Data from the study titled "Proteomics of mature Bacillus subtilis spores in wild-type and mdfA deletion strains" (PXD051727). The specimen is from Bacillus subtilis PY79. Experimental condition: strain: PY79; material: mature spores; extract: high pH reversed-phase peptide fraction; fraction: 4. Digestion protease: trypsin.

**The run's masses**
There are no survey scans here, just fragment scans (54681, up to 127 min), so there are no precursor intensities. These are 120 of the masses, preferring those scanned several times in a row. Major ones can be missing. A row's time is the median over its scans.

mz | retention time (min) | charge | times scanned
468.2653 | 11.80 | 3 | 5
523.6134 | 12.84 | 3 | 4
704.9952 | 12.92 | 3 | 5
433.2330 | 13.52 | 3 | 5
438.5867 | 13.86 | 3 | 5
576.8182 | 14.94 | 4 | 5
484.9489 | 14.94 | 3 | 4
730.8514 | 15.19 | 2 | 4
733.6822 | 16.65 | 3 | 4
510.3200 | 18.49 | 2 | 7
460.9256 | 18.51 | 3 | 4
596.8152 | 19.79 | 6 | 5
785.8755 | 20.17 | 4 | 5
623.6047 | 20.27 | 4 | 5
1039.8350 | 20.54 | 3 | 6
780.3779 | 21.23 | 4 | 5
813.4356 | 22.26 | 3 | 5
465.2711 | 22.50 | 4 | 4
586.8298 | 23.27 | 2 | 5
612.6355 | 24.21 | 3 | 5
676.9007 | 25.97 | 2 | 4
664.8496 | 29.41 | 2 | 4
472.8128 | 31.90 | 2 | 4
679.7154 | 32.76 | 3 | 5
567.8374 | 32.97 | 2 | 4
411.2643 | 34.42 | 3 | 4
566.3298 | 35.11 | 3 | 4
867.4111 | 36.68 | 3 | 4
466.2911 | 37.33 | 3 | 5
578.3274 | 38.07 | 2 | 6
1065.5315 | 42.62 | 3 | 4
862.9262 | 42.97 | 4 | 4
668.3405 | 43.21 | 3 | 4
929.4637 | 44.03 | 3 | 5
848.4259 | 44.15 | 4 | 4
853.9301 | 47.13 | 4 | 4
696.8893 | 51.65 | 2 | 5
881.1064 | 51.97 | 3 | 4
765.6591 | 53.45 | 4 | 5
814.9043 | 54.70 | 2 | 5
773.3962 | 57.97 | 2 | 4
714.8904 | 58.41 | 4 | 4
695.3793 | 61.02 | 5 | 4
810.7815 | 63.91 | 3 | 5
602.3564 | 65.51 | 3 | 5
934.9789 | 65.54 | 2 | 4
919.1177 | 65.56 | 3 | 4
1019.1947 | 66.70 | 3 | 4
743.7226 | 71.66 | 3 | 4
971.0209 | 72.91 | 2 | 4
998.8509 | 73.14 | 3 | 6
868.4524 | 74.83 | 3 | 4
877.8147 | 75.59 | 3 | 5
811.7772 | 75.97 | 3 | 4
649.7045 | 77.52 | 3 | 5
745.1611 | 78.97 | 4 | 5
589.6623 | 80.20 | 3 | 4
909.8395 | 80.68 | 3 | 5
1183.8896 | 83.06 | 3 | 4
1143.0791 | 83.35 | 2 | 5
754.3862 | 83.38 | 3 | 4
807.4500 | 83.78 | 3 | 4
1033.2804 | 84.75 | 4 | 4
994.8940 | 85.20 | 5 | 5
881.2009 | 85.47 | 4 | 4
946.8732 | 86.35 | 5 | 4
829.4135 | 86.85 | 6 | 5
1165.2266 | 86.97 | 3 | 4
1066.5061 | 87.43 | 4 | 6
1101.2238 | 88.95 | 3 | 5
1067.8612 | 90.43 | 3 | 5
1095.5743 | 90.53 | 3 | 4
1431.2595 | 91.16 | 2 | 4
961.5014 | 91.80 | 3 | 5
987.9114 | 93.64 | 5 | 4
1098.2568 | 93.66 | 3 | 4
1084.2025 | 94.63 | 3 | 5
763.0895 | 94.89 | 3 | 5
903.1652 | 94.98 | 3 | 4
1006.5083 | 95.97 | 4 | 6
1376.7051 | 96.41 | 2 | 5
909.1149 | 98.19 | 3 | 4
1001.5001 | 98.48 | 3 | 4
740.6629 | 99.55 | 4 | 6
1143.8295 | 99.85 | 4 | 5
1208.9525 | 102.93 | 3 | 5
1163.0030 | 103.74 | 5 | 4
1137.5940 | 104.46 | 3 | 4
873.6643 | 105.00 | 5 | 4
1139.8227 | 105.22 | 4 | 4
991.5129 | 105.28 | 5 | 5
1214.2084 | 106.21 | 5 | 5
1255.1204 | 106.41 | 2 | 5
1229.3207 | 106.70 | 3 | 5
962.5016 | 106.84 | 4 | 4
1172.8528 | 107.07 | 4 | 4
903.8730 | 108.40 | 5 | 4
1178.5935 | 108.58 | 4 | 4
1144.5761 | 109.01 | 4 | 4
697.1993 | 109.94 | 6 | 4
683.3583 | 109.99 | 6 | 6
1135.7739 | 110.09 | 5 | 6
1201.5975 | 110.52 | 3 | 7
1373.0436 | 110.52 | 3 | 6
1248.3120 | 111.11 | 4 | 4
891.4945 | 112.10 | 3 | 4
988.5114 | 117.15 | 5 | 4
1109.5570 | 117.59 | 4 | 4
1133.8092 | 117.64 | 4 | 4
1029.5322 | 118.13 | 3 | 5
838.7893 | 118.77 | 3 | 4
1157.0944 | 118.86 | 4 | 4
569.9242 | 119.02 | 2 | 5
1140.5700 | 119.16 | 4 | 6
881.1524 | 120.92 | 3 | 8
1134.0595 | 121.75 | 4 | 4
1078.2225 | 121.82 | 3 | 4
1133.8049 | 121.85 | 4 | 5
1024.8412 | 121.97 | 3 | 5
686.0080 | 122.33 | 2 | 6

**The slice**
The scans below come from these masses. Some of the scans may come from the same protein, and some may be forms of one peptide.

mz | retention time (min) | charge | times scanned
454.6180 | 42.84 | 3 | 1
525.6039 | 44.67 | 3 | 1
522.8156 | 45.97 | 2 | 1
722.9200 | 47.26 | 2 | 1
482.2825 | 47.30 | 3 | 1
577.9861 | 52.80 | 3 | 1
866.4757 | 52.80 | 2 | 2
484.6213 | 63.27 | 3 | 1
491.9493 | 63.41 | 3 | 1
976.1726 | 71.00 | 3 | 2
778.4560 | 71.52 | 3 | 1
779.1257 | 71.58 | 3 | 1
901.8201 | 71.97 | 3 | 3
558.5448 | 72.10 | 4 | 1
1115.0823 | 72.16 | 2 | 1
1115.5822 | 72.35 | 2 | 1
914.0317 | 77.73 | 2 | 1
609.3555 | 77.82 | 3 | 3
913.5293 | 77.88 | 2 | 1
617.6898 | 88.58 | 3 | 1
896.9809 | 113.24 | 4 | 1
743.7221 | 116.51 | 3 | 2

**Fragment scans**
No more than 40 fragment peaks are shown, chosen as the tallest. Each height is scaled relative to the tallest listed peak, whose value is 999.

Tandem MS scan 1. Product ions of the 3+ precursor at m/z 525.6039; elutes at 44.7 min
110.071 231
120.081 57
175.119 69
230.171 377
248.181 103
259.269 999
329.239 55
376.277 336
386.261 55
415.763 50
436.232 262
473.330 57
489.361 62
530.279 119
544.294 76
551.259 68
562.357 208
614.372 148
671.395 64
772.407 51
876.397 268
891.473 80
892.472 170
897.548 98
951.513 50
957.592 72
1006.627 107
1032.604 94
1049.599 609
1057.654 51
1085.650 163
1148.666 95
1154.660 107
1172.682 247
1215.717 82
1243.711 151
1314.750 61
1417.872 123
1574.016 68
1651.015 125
Matches:
- [TMT6plex]-WESEDHWK[TMT6plex] [fairly confident]
Protein: Heme-degrading monooxygenase HmoA (hmoA, O31534)
Fragment assignments: {"110.071": "immonium H", "230.171": "intact tag", "376.277": "y1+", "562.357": "y2+", "876.397": "b5+"}

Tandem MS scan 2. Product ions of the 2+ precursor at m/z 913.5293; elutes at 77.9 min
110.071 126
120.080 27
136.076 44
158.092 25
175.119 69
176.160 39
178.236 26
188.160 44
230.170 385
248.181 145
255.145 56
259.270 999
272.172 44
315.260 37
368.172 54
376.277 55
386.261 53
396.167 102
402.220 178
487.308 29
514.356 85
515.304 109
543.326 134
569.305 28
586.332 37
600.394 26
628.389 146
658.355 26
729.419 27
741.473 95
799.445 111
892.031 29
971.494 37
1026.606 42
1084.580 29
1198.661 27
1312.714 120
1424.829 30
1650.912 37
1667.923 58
Matches:
- [TMT6plex]-GDLLLIGDVNPGGTVR at M+1 [confident]
Protein: Septum site-determining protein MinC (minC, Q01463)
Fragment assignments: {"158.092": "y1-NH3+", "175.119": "y1+", "230.170": "intact tag", "402.220": "b2+", "487.308": "a3+", "515.304": "b3+", "569.305": "y6-NH3+", "586.332": "y6+", "600.394": "a4+", "628.389": "b4+", "741.473": "b5+", "799.445": "y8+", "971.494": "y10+", "1026.606": "b8+", "1084.580": "y11+"}

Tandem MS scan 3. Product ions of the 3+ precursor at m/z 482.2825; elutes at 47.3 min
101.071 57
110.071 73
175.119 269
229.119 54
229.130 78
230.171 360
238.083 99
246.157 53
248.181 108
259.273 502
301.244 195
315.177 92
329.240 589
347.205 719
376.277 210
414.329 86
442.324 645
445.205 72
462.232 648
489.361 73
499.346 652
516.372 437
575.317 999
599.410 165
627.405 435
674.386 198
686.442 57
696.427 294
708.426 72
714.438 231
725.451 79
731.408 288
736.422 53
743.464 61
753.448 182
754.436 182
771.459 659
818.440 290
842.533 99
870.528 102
Matches:
- [TMT6plex]-VIGQSGVLDTAR [confident]
Protein: Malate dehydrogenase (mdh, P49814)
Fragment assignments: {"101.071": "immonium Q", "175.119": "y1+", "229.119": "int(LD)", "229.130": "y2-NH3+", "230.171": "intact tag", "246.157": "y2+", "301.244": "a1+", "329.240": "b1+", "347.205": "y3+", "414.329": "a2+", "442.324": "b2+", "445.205": "y4-NH3+", "462.232": "y4+", "499.346": "b3+", "575.317": "y5+", "599.410": "a4+", "627.405": "b4+", "674.386": "y6+", "686.442": "a5+", "696.427": "b5-H2O+", "714.438": "b5+", "731.408": "y7+", "743.464": "a6+", "753.448": "b6-H2O+", "754.436": "b6-NH3+", "771.459": "b6+", "818.440": "y8+", "842.533": "a7+", "870.528": "b7+"}

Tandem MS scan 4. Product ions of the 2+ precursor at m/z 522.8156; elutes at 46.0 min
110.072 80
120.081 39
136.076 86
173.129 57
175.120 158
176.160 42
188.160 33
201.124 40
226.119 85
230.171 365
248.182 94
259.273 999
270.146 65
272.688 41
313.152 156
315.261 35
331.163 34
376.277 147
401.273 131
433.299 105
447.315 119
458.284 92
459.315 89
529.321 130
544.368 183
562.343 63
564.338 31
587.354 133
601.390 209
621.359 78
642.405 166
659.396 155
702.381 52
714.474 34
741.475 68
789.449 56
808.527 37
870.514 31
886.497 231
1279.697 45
Matches:
- [TMT6plex]-IDAIVER [confident]
Protein: Malate dehydrogenase (mdh, P49814)
Fragment assignments: {"175.120": "y1+", "230.171": "intact tag", "315.261": "a1+", "458.284": "b2+", "529.321": "b3+", "587.354": "y5+", "642.405": "b4+", "702.381": "y6+", "741.475": "b5+", "870.514": "b6+"}

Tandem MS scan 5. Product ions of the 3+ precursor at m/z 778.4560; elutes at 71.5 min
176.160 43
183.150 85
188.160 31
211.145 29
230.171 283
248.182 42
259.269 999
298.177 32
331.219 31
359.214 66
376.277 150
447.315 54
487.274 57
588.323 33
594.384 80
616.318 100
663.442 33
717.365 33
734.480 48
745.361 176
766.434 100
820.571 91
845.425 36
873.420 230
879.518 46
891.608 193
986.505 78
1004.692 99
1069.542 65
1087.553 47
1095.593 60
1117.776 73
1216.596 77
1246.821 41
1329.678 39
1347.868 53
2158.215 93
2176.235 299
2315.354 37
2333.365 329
Matches:
- [TMT6plex]-EQEEQLTELIASK[TMT6plex]K[TMT6plex] [confident]
Protein: Septum site-determining protein MinC (minC, Q01463)
Fragment assignments: {"230.171": "intact tag", "331.219": "a1+", "359.214": "b1+", "376.277": "y1+", "487.274": "b2+", "588.323": "a3+", "616.318": "b3+", "717.365": "a4+", "745.361": "b4+", "820.571": "y3+", "845.425": "a5+", "873.420": "b5+", "891.608": "y4+", "986.505": "b6+", "1004.692": "y5+", "1069.542": "b7-H2O+", "1087.553": "b7+", "1117.776": "y6+", "1216.596": "b8+", "1246.821": "y7+", "1329.678": "b9+", "1347.868": "y8+", "2333.365": "precursor+"}

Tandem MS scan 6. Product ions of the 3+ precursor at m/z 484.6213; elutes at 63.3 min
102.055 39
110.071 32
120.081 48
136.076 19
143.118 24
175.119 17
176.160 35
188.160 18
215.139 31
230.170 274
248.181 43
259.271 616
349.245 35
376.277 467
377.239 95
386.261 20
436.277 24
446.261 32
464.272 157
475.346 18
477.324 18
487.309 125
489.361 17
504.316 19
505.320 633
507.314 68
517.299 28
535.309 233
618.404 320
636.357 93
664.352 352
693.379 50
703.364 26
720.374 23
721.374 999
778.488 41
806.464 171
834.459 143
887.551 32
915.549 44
Matches:
- [TMT6plex]-FSAEGIIEK[TMT6plex] [confident]
Protein: Heme-degrading monooxygenase HmoA (hmoA, O31534)
Fragment assignments: {"102.055": "immonium E", "120.081": "immonium F", "230.170": "intact tag", "349.245": "a1+", "376.277": "y1+", "377.239": "b1+", "436.277": "a2+", "446.261": "b2-H2O+", "464.272": "b2+", "487.309": "y2-H2O+", "505.320": "y2+", "507.314": "a3+", "517.299": "b3-H2O+", "535.309": "b3+", "618.404": "y3+", "636.357": "a4+", "664.352": "b4+", "693.379": "a5+", "703.364": "b5-H2O+", "721.374": "b5+", "806.464": "a6+", "834.459": "b6+"}

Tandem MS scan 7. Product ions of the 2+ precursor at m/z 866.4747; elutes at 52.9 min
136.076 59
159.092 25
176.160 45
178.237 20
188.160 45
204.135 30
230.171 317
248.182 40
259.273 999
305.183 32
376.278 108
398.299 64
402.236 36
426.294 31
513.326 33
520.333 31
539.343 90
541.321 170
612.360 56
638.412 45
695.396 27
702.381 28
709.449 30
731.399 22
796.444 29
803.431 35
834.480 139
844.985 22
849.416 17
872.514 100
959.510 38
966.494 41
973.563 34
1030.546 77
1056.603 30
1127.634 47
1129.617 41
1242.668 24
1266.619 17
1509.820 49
Matches:
- [TMT6plex]-PVDAM[Oxidation]TYAVYK[TMT6plex] [confident]
Protein: Malate dehydrogenase (mdh, P49814)
Fragment assignments: {"136.076": "immonium Y", "230.171": "intact tag", "376.278": "y1+", "398.299": "a2+", "426.294": "b2+", "513.326": "a3+", "539.343": "y2+", "541.321": "b3+", "612.360": "b4+", "638.412": "y3+", "695.396": "b5-CH4SO+", "709.449": "y4+", "796.444": "b6-CH4SO+", "834.480": "precursor-CH4SO++", "872.514": "y5+", "959.510": "b7-CH4SO+", "973.563": "y6+", "1030.546": "b8-CH4SO+", "1056.603": "y7-CH4SO+", "1127.634": "y8-CH4SO+", "1129.617": "b9-CH4SO+", "1242.668": "y9-CH4SO+"}

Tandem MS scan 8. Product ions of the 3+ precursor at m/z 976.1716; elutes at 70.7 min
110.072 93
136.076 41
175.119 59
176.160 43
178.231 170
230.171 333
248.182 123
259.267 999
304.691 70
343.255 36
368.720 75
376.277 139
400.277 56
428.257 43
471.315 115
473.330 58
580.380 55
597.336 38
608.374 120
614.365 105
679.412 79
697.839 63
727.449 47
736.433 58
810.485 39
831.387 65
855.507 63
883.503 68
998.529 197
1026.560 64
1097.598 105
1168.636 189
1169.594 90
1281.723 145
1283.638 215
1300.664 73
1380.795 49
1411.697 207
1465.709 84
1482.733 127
Matches:
- [TMT6plex]-GIAHAGFN[Deamidated]GNNQAVIAASEM[Oxidation]LPTQLR [confident]
Protein: Septum site-determining protein MinC (minC, Q01463)
Fragment assignments: {"110.072": "immonium H", "175.119": "y1+", "230.171": "intact tag", "304.691": "b4++", "368.720": "b6++", "400.277": "b2+", "471.315": "b3+", "580.380": "a4+", "597.336": "y5-NH3+", "608.374": "b4+", "614.365": "y5+", "679.412": "b5+", "697.839": "b12-NH3++", "727.449": "y6+", "736.433": "b6+", "810.485": "y7-CH4SO+", "855.507": "a7+", "883.503": "b7+", "998.529": "b8+", "1026.560": "y9-CH4SO+", "1097.598": "y10-CH4SO+", "1168.636": "y11-CH4SO+", "1169.594": "b10+", "1281.723": "y12-CH4SO+", "1283.638": "b11+", "1380.795": "y13-CH4SO+", "1411.697": "b12+", "1465.709": "b13-NH3+", "1482.733": "b13+"}

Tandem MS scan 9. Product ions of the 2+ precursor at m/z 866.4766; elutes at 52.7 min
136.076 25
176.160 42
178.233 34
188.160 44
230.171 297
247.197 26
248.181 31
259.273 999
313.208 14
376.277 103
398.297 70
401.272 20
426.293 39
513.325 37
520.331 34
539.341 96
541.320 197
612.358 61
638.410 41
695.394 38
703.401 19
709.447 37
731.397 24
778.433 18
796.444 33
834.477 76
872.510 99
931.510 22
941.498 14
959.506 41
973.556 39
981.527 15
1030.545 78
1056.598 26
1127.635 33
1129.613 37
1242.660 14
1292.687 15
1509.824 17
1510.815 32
Same precursor as scan 7 and at about the same time. Shared peaks include that scan's b3+, b4+, y1+, y2+, y3+, y4+, y5+ and y6+.
Matches:
- [TMT6plex]-PVDAM[Oxidation]TYAVYK[TMT6plex] [confident]
Protein: Malate dehydrogenase (mdh, P49814)
Fragment assignments: {"136.076": "immonium Y", "230.171": "intact tag", "376.277": "y1+", "398.297": "a2+", "426.293": "b2+", "513.325": "a3+", "539.341": "y2+", "541.320": "b3+", "612.358": "b4+", "638.410": "y3+", "695.394": "b5-CH4SO+", "709.447": "y4+", "796.444": "b6-CH4SO+", "834.477": "precursor-CH4SO++", "872.510": "y5+", "959.506": "b7-CH4SO+", "973.556": "y6+", "1030.545": "b8-CH4SO+", "1056.598": "y7-CH4SO+", "1127.635": "y8-CH4SO+", "1129.613": "b9-CH4SO+", "1242.660": "y9-CH4SO+"}

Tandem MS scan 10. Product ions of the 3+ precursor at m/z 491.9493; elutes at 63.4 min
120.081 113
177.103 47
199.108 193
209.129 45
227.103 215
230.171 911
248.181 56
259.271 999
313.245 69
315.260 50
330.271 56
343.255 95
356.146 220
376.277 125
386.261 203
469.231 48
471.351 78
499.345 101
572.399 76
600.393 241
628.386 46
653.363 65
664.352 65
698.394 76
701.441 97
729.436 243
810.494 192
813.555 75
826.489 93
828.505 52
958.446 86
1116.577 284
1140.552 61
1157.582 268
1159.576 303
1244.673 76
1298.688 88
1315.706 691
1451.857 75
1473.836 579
Matches: no peptide assigned

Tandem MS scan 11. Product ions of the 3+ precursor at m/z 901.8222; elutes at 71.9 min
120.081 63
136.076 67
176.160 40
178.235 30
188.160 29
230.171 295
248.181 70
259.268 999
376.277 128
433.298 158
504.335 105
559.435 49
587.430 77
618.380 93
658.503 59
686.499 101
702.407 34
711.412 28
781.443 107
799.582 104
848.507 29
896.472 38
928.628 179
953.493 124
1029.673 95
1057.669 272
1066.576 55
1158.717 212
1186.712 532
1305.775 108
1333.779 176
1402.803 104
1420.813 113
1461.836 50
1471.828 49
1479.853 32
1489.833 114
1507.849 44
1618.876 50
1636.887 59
Matches:
- [TMT6plex]-K[TMT6plex]VLEEEFSSELGDYNAGK[TMT6plex] at M+1 [confident]
Protein: Uncharacterized protein YkzE (ykzE, O31659)
Fragment assignments: {"120.081": "immonium F", "136.076": "immonium Y", "230.171": "intact tag", "376.277": "y1+", "433.298": "y2+", "504.335": "y3+", "559.435": "a1+", "587.430": "b1+", "618.380": "y4+", "658.503": "a2+", "686.499": "b2+", "781.443": "y5+", "799.582": "b3+", "896.472": "y6+", "928.628": "b4+", "953.493": "y7+", "1029.673": "a5+", "1057.669": "b5+", "1066.576": "y8+", "1158.717": "a6+", "1186.712": "b6+", "1333.779": "b7+", "1402.803": "b8-H2O+", "1420.813": "b8+", "1479.853": "a9+", "1489.833": "b9-H2O+", "1507.849": "b9+", "1618.876": "b10-H2O+", "1636.887": "b10+"}

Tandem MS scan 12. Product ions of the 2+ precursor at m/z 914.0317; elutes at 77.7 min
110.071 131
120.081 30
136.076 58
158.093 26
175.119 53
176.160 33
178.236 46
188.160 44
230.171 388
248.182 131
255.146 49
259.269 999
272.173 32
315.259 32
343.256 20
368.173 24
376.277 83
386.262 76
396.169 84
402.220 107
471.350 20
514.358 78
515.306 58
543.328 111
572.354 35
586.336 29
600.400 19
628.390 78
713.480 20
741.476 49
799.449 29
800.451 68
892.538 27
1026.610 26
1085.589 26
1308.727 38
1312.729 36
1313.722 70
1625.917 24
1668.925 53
Matches:
- [TMT6plex]-GDLLLIGDVNPGGTVR at M+2 [fairly confident]
Protein: Septum site-determining protein MinC (minC, Q01463)
Fragment assignments: {"158.093": "y1-NH3+", "175.119": "y1+", "230.171": "intact tag", "402.220": "b2+", "515.306": "b3+", "586.336": "y6+", "628.390": "b4+", "713.480": "a5+", "741.476": "b5+", "799.449": "y8+", "800.451": "y8+ isotope", "1026.610": "b8+"}

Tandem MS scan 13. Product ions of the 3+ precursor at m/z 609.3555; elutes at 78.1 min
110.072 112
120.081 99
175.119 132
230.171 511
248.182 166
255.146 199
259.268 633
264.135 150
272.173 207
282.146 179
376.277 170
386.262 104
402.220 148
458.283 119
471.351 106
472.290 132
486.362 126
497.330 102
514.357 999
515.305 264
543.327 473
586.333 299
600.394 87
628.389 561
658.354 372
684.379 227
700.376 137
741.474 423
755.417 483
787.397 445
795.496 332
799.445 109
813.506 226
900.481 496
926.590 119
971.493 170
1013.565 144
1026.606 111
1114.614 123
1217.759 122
Matches:
- [TMT6plex]-GDLLLIGDVNPGGTVR at M+1 [confident]
Protein: Septum site-determining protein MinC (minC, Q01463)
Fragment assignments: {"175.119": "y1+", "230.171": "intact tag", "402.220": "b2+", "515.305": "b3+", "586.333": "y6+", "600.394": "a4+", "628.389": "b4+", "700.376": "y7+", "741.474": "b5+", "799.445": "y8+", "971.493": "y10+", "1026.606": "b8+"}

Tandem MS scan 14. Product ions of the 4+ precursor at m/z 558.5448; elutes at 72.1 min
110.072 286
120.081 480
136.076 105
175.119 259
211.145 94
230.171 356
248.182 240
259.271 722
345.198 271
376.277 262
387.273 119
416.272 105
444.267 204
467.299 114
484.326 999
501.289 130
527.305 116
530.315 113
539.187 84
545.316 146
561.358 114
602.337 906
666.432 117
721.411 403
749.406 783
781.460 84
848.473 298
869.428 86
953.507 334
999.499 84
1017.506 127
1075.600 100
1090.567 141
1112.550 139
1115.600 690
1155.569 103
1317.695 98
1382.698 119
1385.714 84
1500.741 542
Matches:
- [TMT6plex]-DVTGFVLGGHGDDM[Oxidation]VPLVR at M+2 [confident]
Protein: Malate dehydrogenase (mdh, P49814)
Fragment assignments: {"110.072": "immonium H", "120.081": "immonium F", "175.119": "y1+", "211.145": "int(PL)", "230.171": "intact tag", "345.198": "b1+", "387.273": "y3+", "416.272": "a2+", "444.267": "b2+", "467.299": "y4-NH3+", "484.326": "y4+", "527.305": "b3-H2O+", "545.316": "b3+", "602.337": "b4+", "666.432": "y6-CH4SO+", "721.411": "a5+", "749.406": "b5+", "781.460": "y7-CH4SO+", "848.473": "b6+", "953.507": "y9-CH4SO+", "999.499": "y9-H2O+", "1017.506": "y9+", "1075.600": "b9+", "1090.567": "y10-CH4SO+", "1317.695": "y13-CH4SO+"}

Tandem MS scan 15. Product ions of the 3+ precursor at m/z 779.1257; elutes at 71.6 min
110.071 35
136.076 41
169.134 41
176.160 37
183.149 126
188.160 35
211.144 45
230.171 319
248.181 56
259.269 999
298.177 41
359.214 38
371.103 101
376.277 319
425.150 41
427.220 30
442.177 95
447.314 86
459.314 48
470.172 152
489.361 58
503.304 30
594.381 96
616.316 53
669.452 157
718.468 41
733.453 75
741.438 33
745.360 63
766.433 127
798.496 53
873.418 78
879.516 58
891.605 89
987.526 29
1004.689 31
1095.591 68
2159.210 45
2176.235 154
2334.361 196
Matches:
- [TMT6plex]-EQEEQLTELIASK[TMT6plex]K[TMT6plex] at M+2 [confident]
Protein: Septum site-determining protein MinC (minC, Q01463)
Fragment assignments: {"230.171": "intact tag", "359.214": "b1+", "376.277": "y1+", "616.316": "b3+", "745.360": "b4+", "873.418": "b5+", "891.605": "y4+", "1004.689": "y5+"}

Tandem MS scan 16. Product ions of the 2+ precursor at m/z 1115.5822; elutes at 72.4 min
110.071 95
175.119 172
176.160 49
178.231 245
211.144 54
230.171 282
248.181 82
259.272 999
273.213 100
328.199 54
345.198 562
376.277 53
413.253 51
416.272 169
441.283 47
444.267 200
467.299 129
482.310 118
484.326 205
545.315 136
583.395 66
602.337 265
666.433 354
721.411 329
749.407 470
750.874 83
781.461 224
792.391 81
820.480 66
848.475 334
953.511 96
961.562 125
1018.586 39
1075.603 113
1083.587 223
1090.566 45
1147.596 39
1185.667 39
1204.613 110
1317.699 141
Matches:
- [TMT6plex]-DVTGFVLGGHGDDM[Oxidation]VPLVR at M+1 [confident]
Protein: Malate dehydrogenase (mdh, P49814)
Fragment assignments: {"110.071": "immonium H", "175.119": "y1+", "211.144": "int(PL)", "230.171": "intact tag", "345.198": "b1+", "416.272": "a2+", "444.267": "b2+", "467.299": "y4-NH3+", "484.326": "y4+", "545.315": "b3+", "583.395": "y5+", "602.337": "b4+", "666.433": "y6-CH4SO+", "721.411": "a5+", "749.407": "b5+", "781.461": "y7-CH4SO+", "820.480": "a6+", "848.475": "b6+", "953.511": "y9-CH4SO+", "961.562": "b7+", "1018.586": "b8+", "1075.603": "b9+", "1090.566": "y10-CH4SO+", "1147.596": "y11-CH4SO+", "1204.613": "y12-CH4SO+", "1317.699": "y13-CH4SO+"}

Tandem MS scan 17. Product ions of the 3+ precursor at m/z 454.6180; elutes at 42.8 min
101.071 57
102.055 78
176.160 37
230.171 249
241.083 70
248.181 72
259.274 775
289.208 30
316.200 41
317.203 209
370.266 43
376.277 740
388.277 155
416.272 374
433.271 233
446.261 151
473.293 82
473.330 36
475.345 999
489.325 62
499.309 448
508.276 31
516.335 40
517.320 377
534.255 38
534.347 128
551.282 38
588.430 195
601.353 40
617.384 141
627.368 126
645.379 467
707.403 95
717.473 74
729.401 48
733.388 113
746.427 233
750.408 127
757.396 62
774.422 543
Matches:
- [TMT6plex]-SVTQEIVK[TMT6plex] [confident]
Protein: Malate dehydrogenase (mdh, P49814)
Fragment assignments: {"101.071": "immonium Q", "102.055": "immonium E", "230.171": "intact tag", "289.208": "a1+", "316.200": "y6+++", "317.203": "b1+", "376.277": "y1+", "388.277": "a2+", "416.272": "b2+", "475.345": "y2+", "489.325": "a3+", "499.309": "b3-H2O+", "517.320": "b3+", "588.430": "y3+", "617.384": "a4+", "627.368": "b4-H2O+", "645.379": "b4+", "717.473": "y4+", "746.427": "a5+", "757.396": "b5-NH3+", "774.422": "b5+"}

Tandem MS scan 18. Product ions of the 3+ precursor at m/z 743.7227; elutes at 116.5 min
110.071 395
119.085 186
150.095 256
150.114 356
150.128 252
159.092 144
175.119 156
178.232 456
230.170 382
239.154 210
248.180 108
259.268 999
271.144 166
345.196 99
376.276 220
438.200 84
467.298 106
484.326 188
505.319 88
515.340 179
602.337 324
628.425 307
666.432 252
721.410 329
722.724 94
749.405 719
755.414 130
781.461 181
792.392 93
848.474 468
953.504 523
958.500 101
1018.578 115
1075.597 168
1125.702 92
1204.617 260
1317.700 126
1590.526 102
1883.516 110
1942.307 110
Matches:
- [TMT6plex]-DVTGFVLGGHGDDM[Oxidation]VPLVR [fairly confident]
Protein: Malate dehydrogenase (mdh, P49814)
Fragment assignments: {"110.071": "immonium H", "175.119": "y1+", "230.170": "intact tag", "345.196": "b1+", "467.298": "y4-NH3+", "484.326": "y4+", "602.337": "b4+", "666.432": "y6-CH4SO+", "721.410": "a5+", "749.405": "b5+", "781.461": "y7-CH4SO+", "848.474": "b6+", "953.504": "y9-CH4SO+", "1018.578": "b8+", "1075.597": "b9+", "1204.617": "y12-CH4SO+", "1317.700": "y13-CH4SO+"}

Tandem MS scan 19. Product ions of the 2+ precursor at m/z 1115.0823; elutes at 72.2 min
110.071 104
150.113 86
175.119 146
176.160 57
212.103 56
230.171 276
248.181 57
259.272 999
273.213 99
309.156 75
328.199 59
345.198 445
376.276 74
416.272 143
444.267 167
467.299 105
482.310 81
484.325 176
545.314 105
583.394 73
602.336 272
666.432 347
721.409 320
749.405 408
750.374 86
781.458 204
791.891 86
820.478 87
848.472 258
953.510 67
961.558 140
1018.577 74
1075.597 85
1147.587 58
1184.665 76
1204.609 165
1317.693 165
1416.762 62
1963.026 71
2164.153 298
The same neutral mass as scan 18, in a different charge state, but 44 min earlier. Shared peaks include scan 18's b1+, b4+, b5+, b6+, b8+, b9+, y1+ and y4+.
Matches:
- [TMT6plex]-DVTGFVLGGHGDDM[Oxidation]VPLVR [confident]
Protein: Malate dehydrogenase (mdh, P49814)
Fragment assignments: {"110.071": "immonium H", "175.119": "y1+", "230.171": "intact tag", "345.198": "b1+", "416.272": "a2+", "444.267": "b2+", "467.299": "y4-NH3+", "484.325": "y4+", "545.314": "b3+", "583.394": "y5+", "602.336": "b4+", "666.432": "y6-CH4SO+", "721.409": "a5+", "749.405": "b5+", "750.374": "b13++", "781.458": "y7-CH4SO+", "820.478": "a6+", "848.472": "b6+", "953.510": "y9-CH4SO+", "961.558": "b7+", "1018.577": "b8+", "1075.597": "b9+", "1147.587": "y11-CH4SO+", "1204.609": "y12-CH4SO+", "1317.693": "y13-CH4SO+", "1416.762": "y14-CH4SO+"}

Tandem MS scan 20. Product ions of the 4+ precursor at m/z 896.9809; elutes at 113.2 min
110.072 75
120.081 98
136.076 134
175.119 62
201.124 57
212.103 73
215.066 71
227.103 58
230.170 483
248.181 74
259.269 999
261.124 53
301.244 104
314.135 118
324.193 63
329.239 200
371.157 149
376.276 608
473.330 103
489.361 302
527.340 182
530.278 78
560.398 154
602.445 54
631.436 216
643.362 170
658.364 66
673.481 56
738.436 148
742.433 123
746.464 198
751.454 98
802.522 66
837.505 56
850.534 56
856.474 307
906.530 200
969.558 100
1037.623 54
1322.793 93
Matches:
- [TMT6plex]-GGGEIVNLLGN[Deamidated]GSAYYAPAASLTEM[Oxidation]VEAILK[TMT6plex] at M+1 [fairly confident]
- [TMT6plex]-GGGEIVNLLGNGSAYYAPAASLTEM[Oxidation]VEAILK[TMT6plex] at M+2 [doubtful]
Protein: Malate dehydrogenase (mdh, P49814)
Fragment assignments (top candidate): {"136.076": "immonium Y", "230.170": "intact tag", "376.276": "y1+", "489.361": "y2+", "530.278": "b4+", "602.445": "y3+", "643.362": "b5+", "673.481": "y4+", "742.433": "b6+", "802.522": "y5+", "856.474": "b7+", "969.558": "b8+"}

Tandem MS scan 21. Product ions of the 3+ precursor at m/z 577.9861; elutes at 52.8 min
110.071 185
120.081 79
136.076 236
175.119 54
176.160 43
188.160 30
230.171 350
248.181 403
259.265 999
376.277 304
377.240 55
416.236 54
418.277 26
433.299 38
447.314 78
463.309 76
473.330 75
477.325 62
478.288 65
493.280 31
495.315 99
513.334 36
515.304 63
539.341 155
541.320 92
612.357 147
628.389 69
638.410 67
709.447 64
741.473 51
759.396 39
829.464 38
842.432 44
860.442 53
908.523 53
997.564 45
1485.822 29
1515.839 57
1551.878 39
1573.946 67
Same neutral mass as scan 7, at another charge and at about the same time. The peaks in common include that scan's b3+, b4+, y1+, y2+, y3+ and y4+.
Matches:
- [TMT6plex]-PVDAM[Oxidation]TYAVYK[TMT6plex] [confident]
Protein: Malate dehydrogenase (mdh, P49814)
Fragment assignments: {"136.076": "immonium Y", "230.171": "intact tag", "376.277": "y1+", "539.341": "y2+", "541.320": "b3+", "612.357": "b4+", "638.410": "y3+", "709.447": "y4+", "759.396": "b5+", "842.432": "b6-H2O+", "860.442": "b6+"}

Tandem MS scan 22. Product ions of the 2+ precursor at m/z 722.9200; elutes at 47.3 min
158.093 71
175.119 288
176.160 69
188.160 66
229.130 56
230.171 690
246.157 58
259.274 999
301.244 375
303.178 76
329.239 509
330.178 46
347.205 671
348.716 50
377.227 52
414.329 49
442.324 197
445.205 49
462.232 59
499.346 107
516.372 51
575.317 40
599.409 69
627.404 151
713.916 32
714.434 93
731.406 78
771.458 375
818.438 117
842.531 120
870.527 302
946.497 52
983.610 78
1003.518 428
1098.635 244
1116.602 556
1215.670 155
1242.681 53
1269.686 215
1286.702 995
The same neutral mass as scan 3, at another charge and at about the same time. The peaks in common include that scan's b7+, y1+, y2+, y3+, y4+, y5+, y7+ and y8+.
Matches:
- [TMT6plex]-VIGQSGVLDTAR [confident]
Protein: Malate dehydrogenase (mdh, P49814)
Fragment assignments: {"158.093": "y1-NH3+", "175.119": "y1+", "229.130": "y2-NH3+", "230.171": "intact tag", "246.157": "y2+", "301.244": "a1+", "329.239": "b1+", "330.178": "y3-NH3+", "347.205": "y3+", "414.329": "a2+", "442.324": "b2+", "445.205": "y4-NH3+", "462.232": "y4+", "499.346": "b3+", "575.317": "y5+", "599.409": "a4+", "627.404": "b4+", "713.916": "precursor-H2O++", "714.434": "b5+", "731.406": "y7+", "771.458": "b6+", "818.438": "y8+", "842.531": "a7+", "870.527": "b7+", "946.497": "y9+", "983.610": "b8+", "1003.518": "y10+", "1098.635": "b9+", "1116.602": "y11+"}

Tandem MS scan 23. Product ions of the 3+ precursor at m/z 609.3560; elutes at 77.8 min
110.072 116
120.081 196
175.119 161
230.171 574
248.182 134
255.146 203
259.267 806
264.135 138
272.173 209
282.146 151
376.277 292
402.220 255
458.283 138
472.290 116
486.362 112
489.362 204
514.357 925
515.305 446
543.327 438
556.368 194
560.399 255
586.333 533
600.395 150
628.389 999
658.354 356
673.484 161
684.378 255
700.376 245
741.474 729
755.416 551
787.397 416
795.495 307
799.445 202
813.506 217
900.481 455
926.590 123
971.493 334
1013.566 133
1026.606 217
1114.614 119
Matches:
- [TMT6plex]-GDLLLIGDVNPGGTVR at M+1 [confident]
Protein: Septum site-determining protein MinC (minC, Q01463)
Fragment assignments: {"175.119": "y1+", "230.171": "intact tag", "402.220": "b2+", "515.305": "b3+", "586.333": "y6+", "600.395": "a4+", "628.389": "b4+", "700.376": "y7+", "741.474": "b5+", "799.445": "y8+", "971.493": "y10+", "1026.606": "b8+"}

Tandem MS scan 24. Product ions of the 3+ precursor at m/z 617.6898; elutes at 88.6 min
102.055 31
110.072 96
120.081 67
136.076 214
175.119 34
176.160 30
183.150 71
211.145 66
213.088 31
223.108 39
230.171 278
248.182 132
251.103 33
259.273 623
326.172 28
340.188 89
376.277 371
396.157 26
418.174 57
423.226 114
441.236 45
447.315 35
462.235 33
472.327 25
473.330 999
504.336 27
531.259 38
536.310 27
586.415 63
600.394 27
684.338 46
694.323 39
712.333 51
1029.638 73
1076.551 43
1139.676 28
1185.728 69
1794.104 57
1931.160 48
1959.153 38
Matches:
- YSYAGGIPLETLIPK[TMT6plex] [leaning]
Protein: Malate dehydrogenase (mdh, P49814), if the peptide is right
Fragment assignments: {"102.055": "immonium E", "136.076": "immonium Y", "183.150": "int(IP-CO)", "211.145": "int(IP)", "223.108": "a2+", "230.171": "intact tag", "251.103": "b2+", "340.188": "int(PLE)", "376.277": "y1+", "396.157": "b3-H2O+", "441.236": "int(PLET)", "473.330": "y2+", "586.415": "y3+", "684.338": "a7+", "694.323": "b7-H2O+", "712.333": "b7+"}

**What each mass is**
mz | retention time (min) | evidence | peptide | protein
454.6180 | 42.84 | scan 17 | [TMT6plex]-SVTQEIVK[TMT6plex] | mdh
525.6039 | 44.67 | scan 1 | [TMT6plex]-WESEDHWK[TMT6plex] | hmoA
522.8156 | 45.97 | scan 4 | [TMT6plex]-IDAIVER | mdh
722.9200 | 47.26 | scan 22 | [TMT6plex]-VIGQSGVLDTAR | mdh
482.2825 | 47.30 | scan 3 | [TMT6plex]-VIGQSGVLDTAR | mdh
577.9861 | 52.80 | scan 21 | [TMT6plex]-PVDAM[Oxidation]TYAVYK[TMT6plex] | mdh
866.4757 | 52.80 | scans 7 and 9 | [TMT6plex]-PVDAM[Oxidation]TYAVYK[TMT6plex] | mdh
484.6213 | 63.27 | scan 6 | [TMT6plex]-FSAEGIIEK[TMT6plex] | hmoA
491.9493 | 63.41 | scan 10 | unassigned | -
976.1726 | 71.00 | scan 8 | [TMT6plex]-GIAHAGFN[Deamidated]GNNQAVIAASEM[Oxidation]LPTQLR | minC
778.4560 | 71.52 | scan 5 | [TMT6plex]-EQEEQLTELIASK[TMT6plex]K[TMT6plex] | minC
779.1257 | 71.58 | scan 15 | [TMT6plex]-EQEEQLTELIASK[TMT6plex]K[TMT6plex] at M+2 | minC
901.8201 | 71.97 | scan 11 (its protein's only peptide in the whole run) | [TMT6plex]-K[TMT6plex]VLEEEFSSELGDYNAGK[TMT6plex] at M+1 | ykzE (rests on one peptide)
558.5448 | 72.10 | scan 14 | [TMT6plex]-DVTGFVLGGHGDDM[Oxidation]VPLVR at M+2 | mdh
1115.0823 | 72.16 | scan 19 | [TMT6plex]-DVTGFVLGGHGDDM[Oxidation]VPLVR | mdh
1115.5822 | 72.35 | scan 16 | [TMT6plex]-DVTGFVLGGHGDDM[Oxidation]VPLVR at M+1 | mdh
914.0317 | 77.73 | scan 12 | [TMT6plex]-GDLLLIGDVNPGGTVR at M+2 | minC
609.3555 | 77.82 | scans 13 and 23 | [TMT6plex]-GDLLLIGDVNPGGTVR at M+1 | minC
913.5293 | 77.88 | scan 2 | [TMT6plex]-GDLLLIGDVNPGGTVR at M+1 | minC
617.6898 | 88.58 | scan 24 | YSYAGGIPLETLIPK[TMT6plex] (uncertain) | mdh, if the peptide is right
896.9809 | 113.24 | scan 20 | [TMT6plex]-GGGEIVNLLGN[Deamidated]GSAYYAPAASLTEM[Oxidation]VEAILK[TMT6plex] at M+1 | mdh
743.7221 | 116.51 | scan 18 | [TMT6plex]-DVTGFVLGGHGDDM[Oxidation]VPLVR | mdh

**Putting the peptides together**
- Scans 1 and 6: 2 peptides of Heme-degrading monooxygenase HmoA (hmoA, O31534). These scans cover residues 22-30 and 57-64 of its 108 residues.
- Scans 2, 5, 8, 12, 13, 15 and 23: 3 peptides of Septum site-determining protein MinC (minC, Q01463). These scans cover residues 66-79, 122-137 and 150-175 of its 226 residues.
- Scans 3, 4, 7, 9, 14, 16, 17, 18, 19, 20, 21 and 22: 6 peptides of Malate dehydrogenase (mdh, P49814). These scans cover residues 106-113, 126-136, 145-156, 171-189, 207-213 and 217-247 of its 312 residues. Scan 24 may belong here too.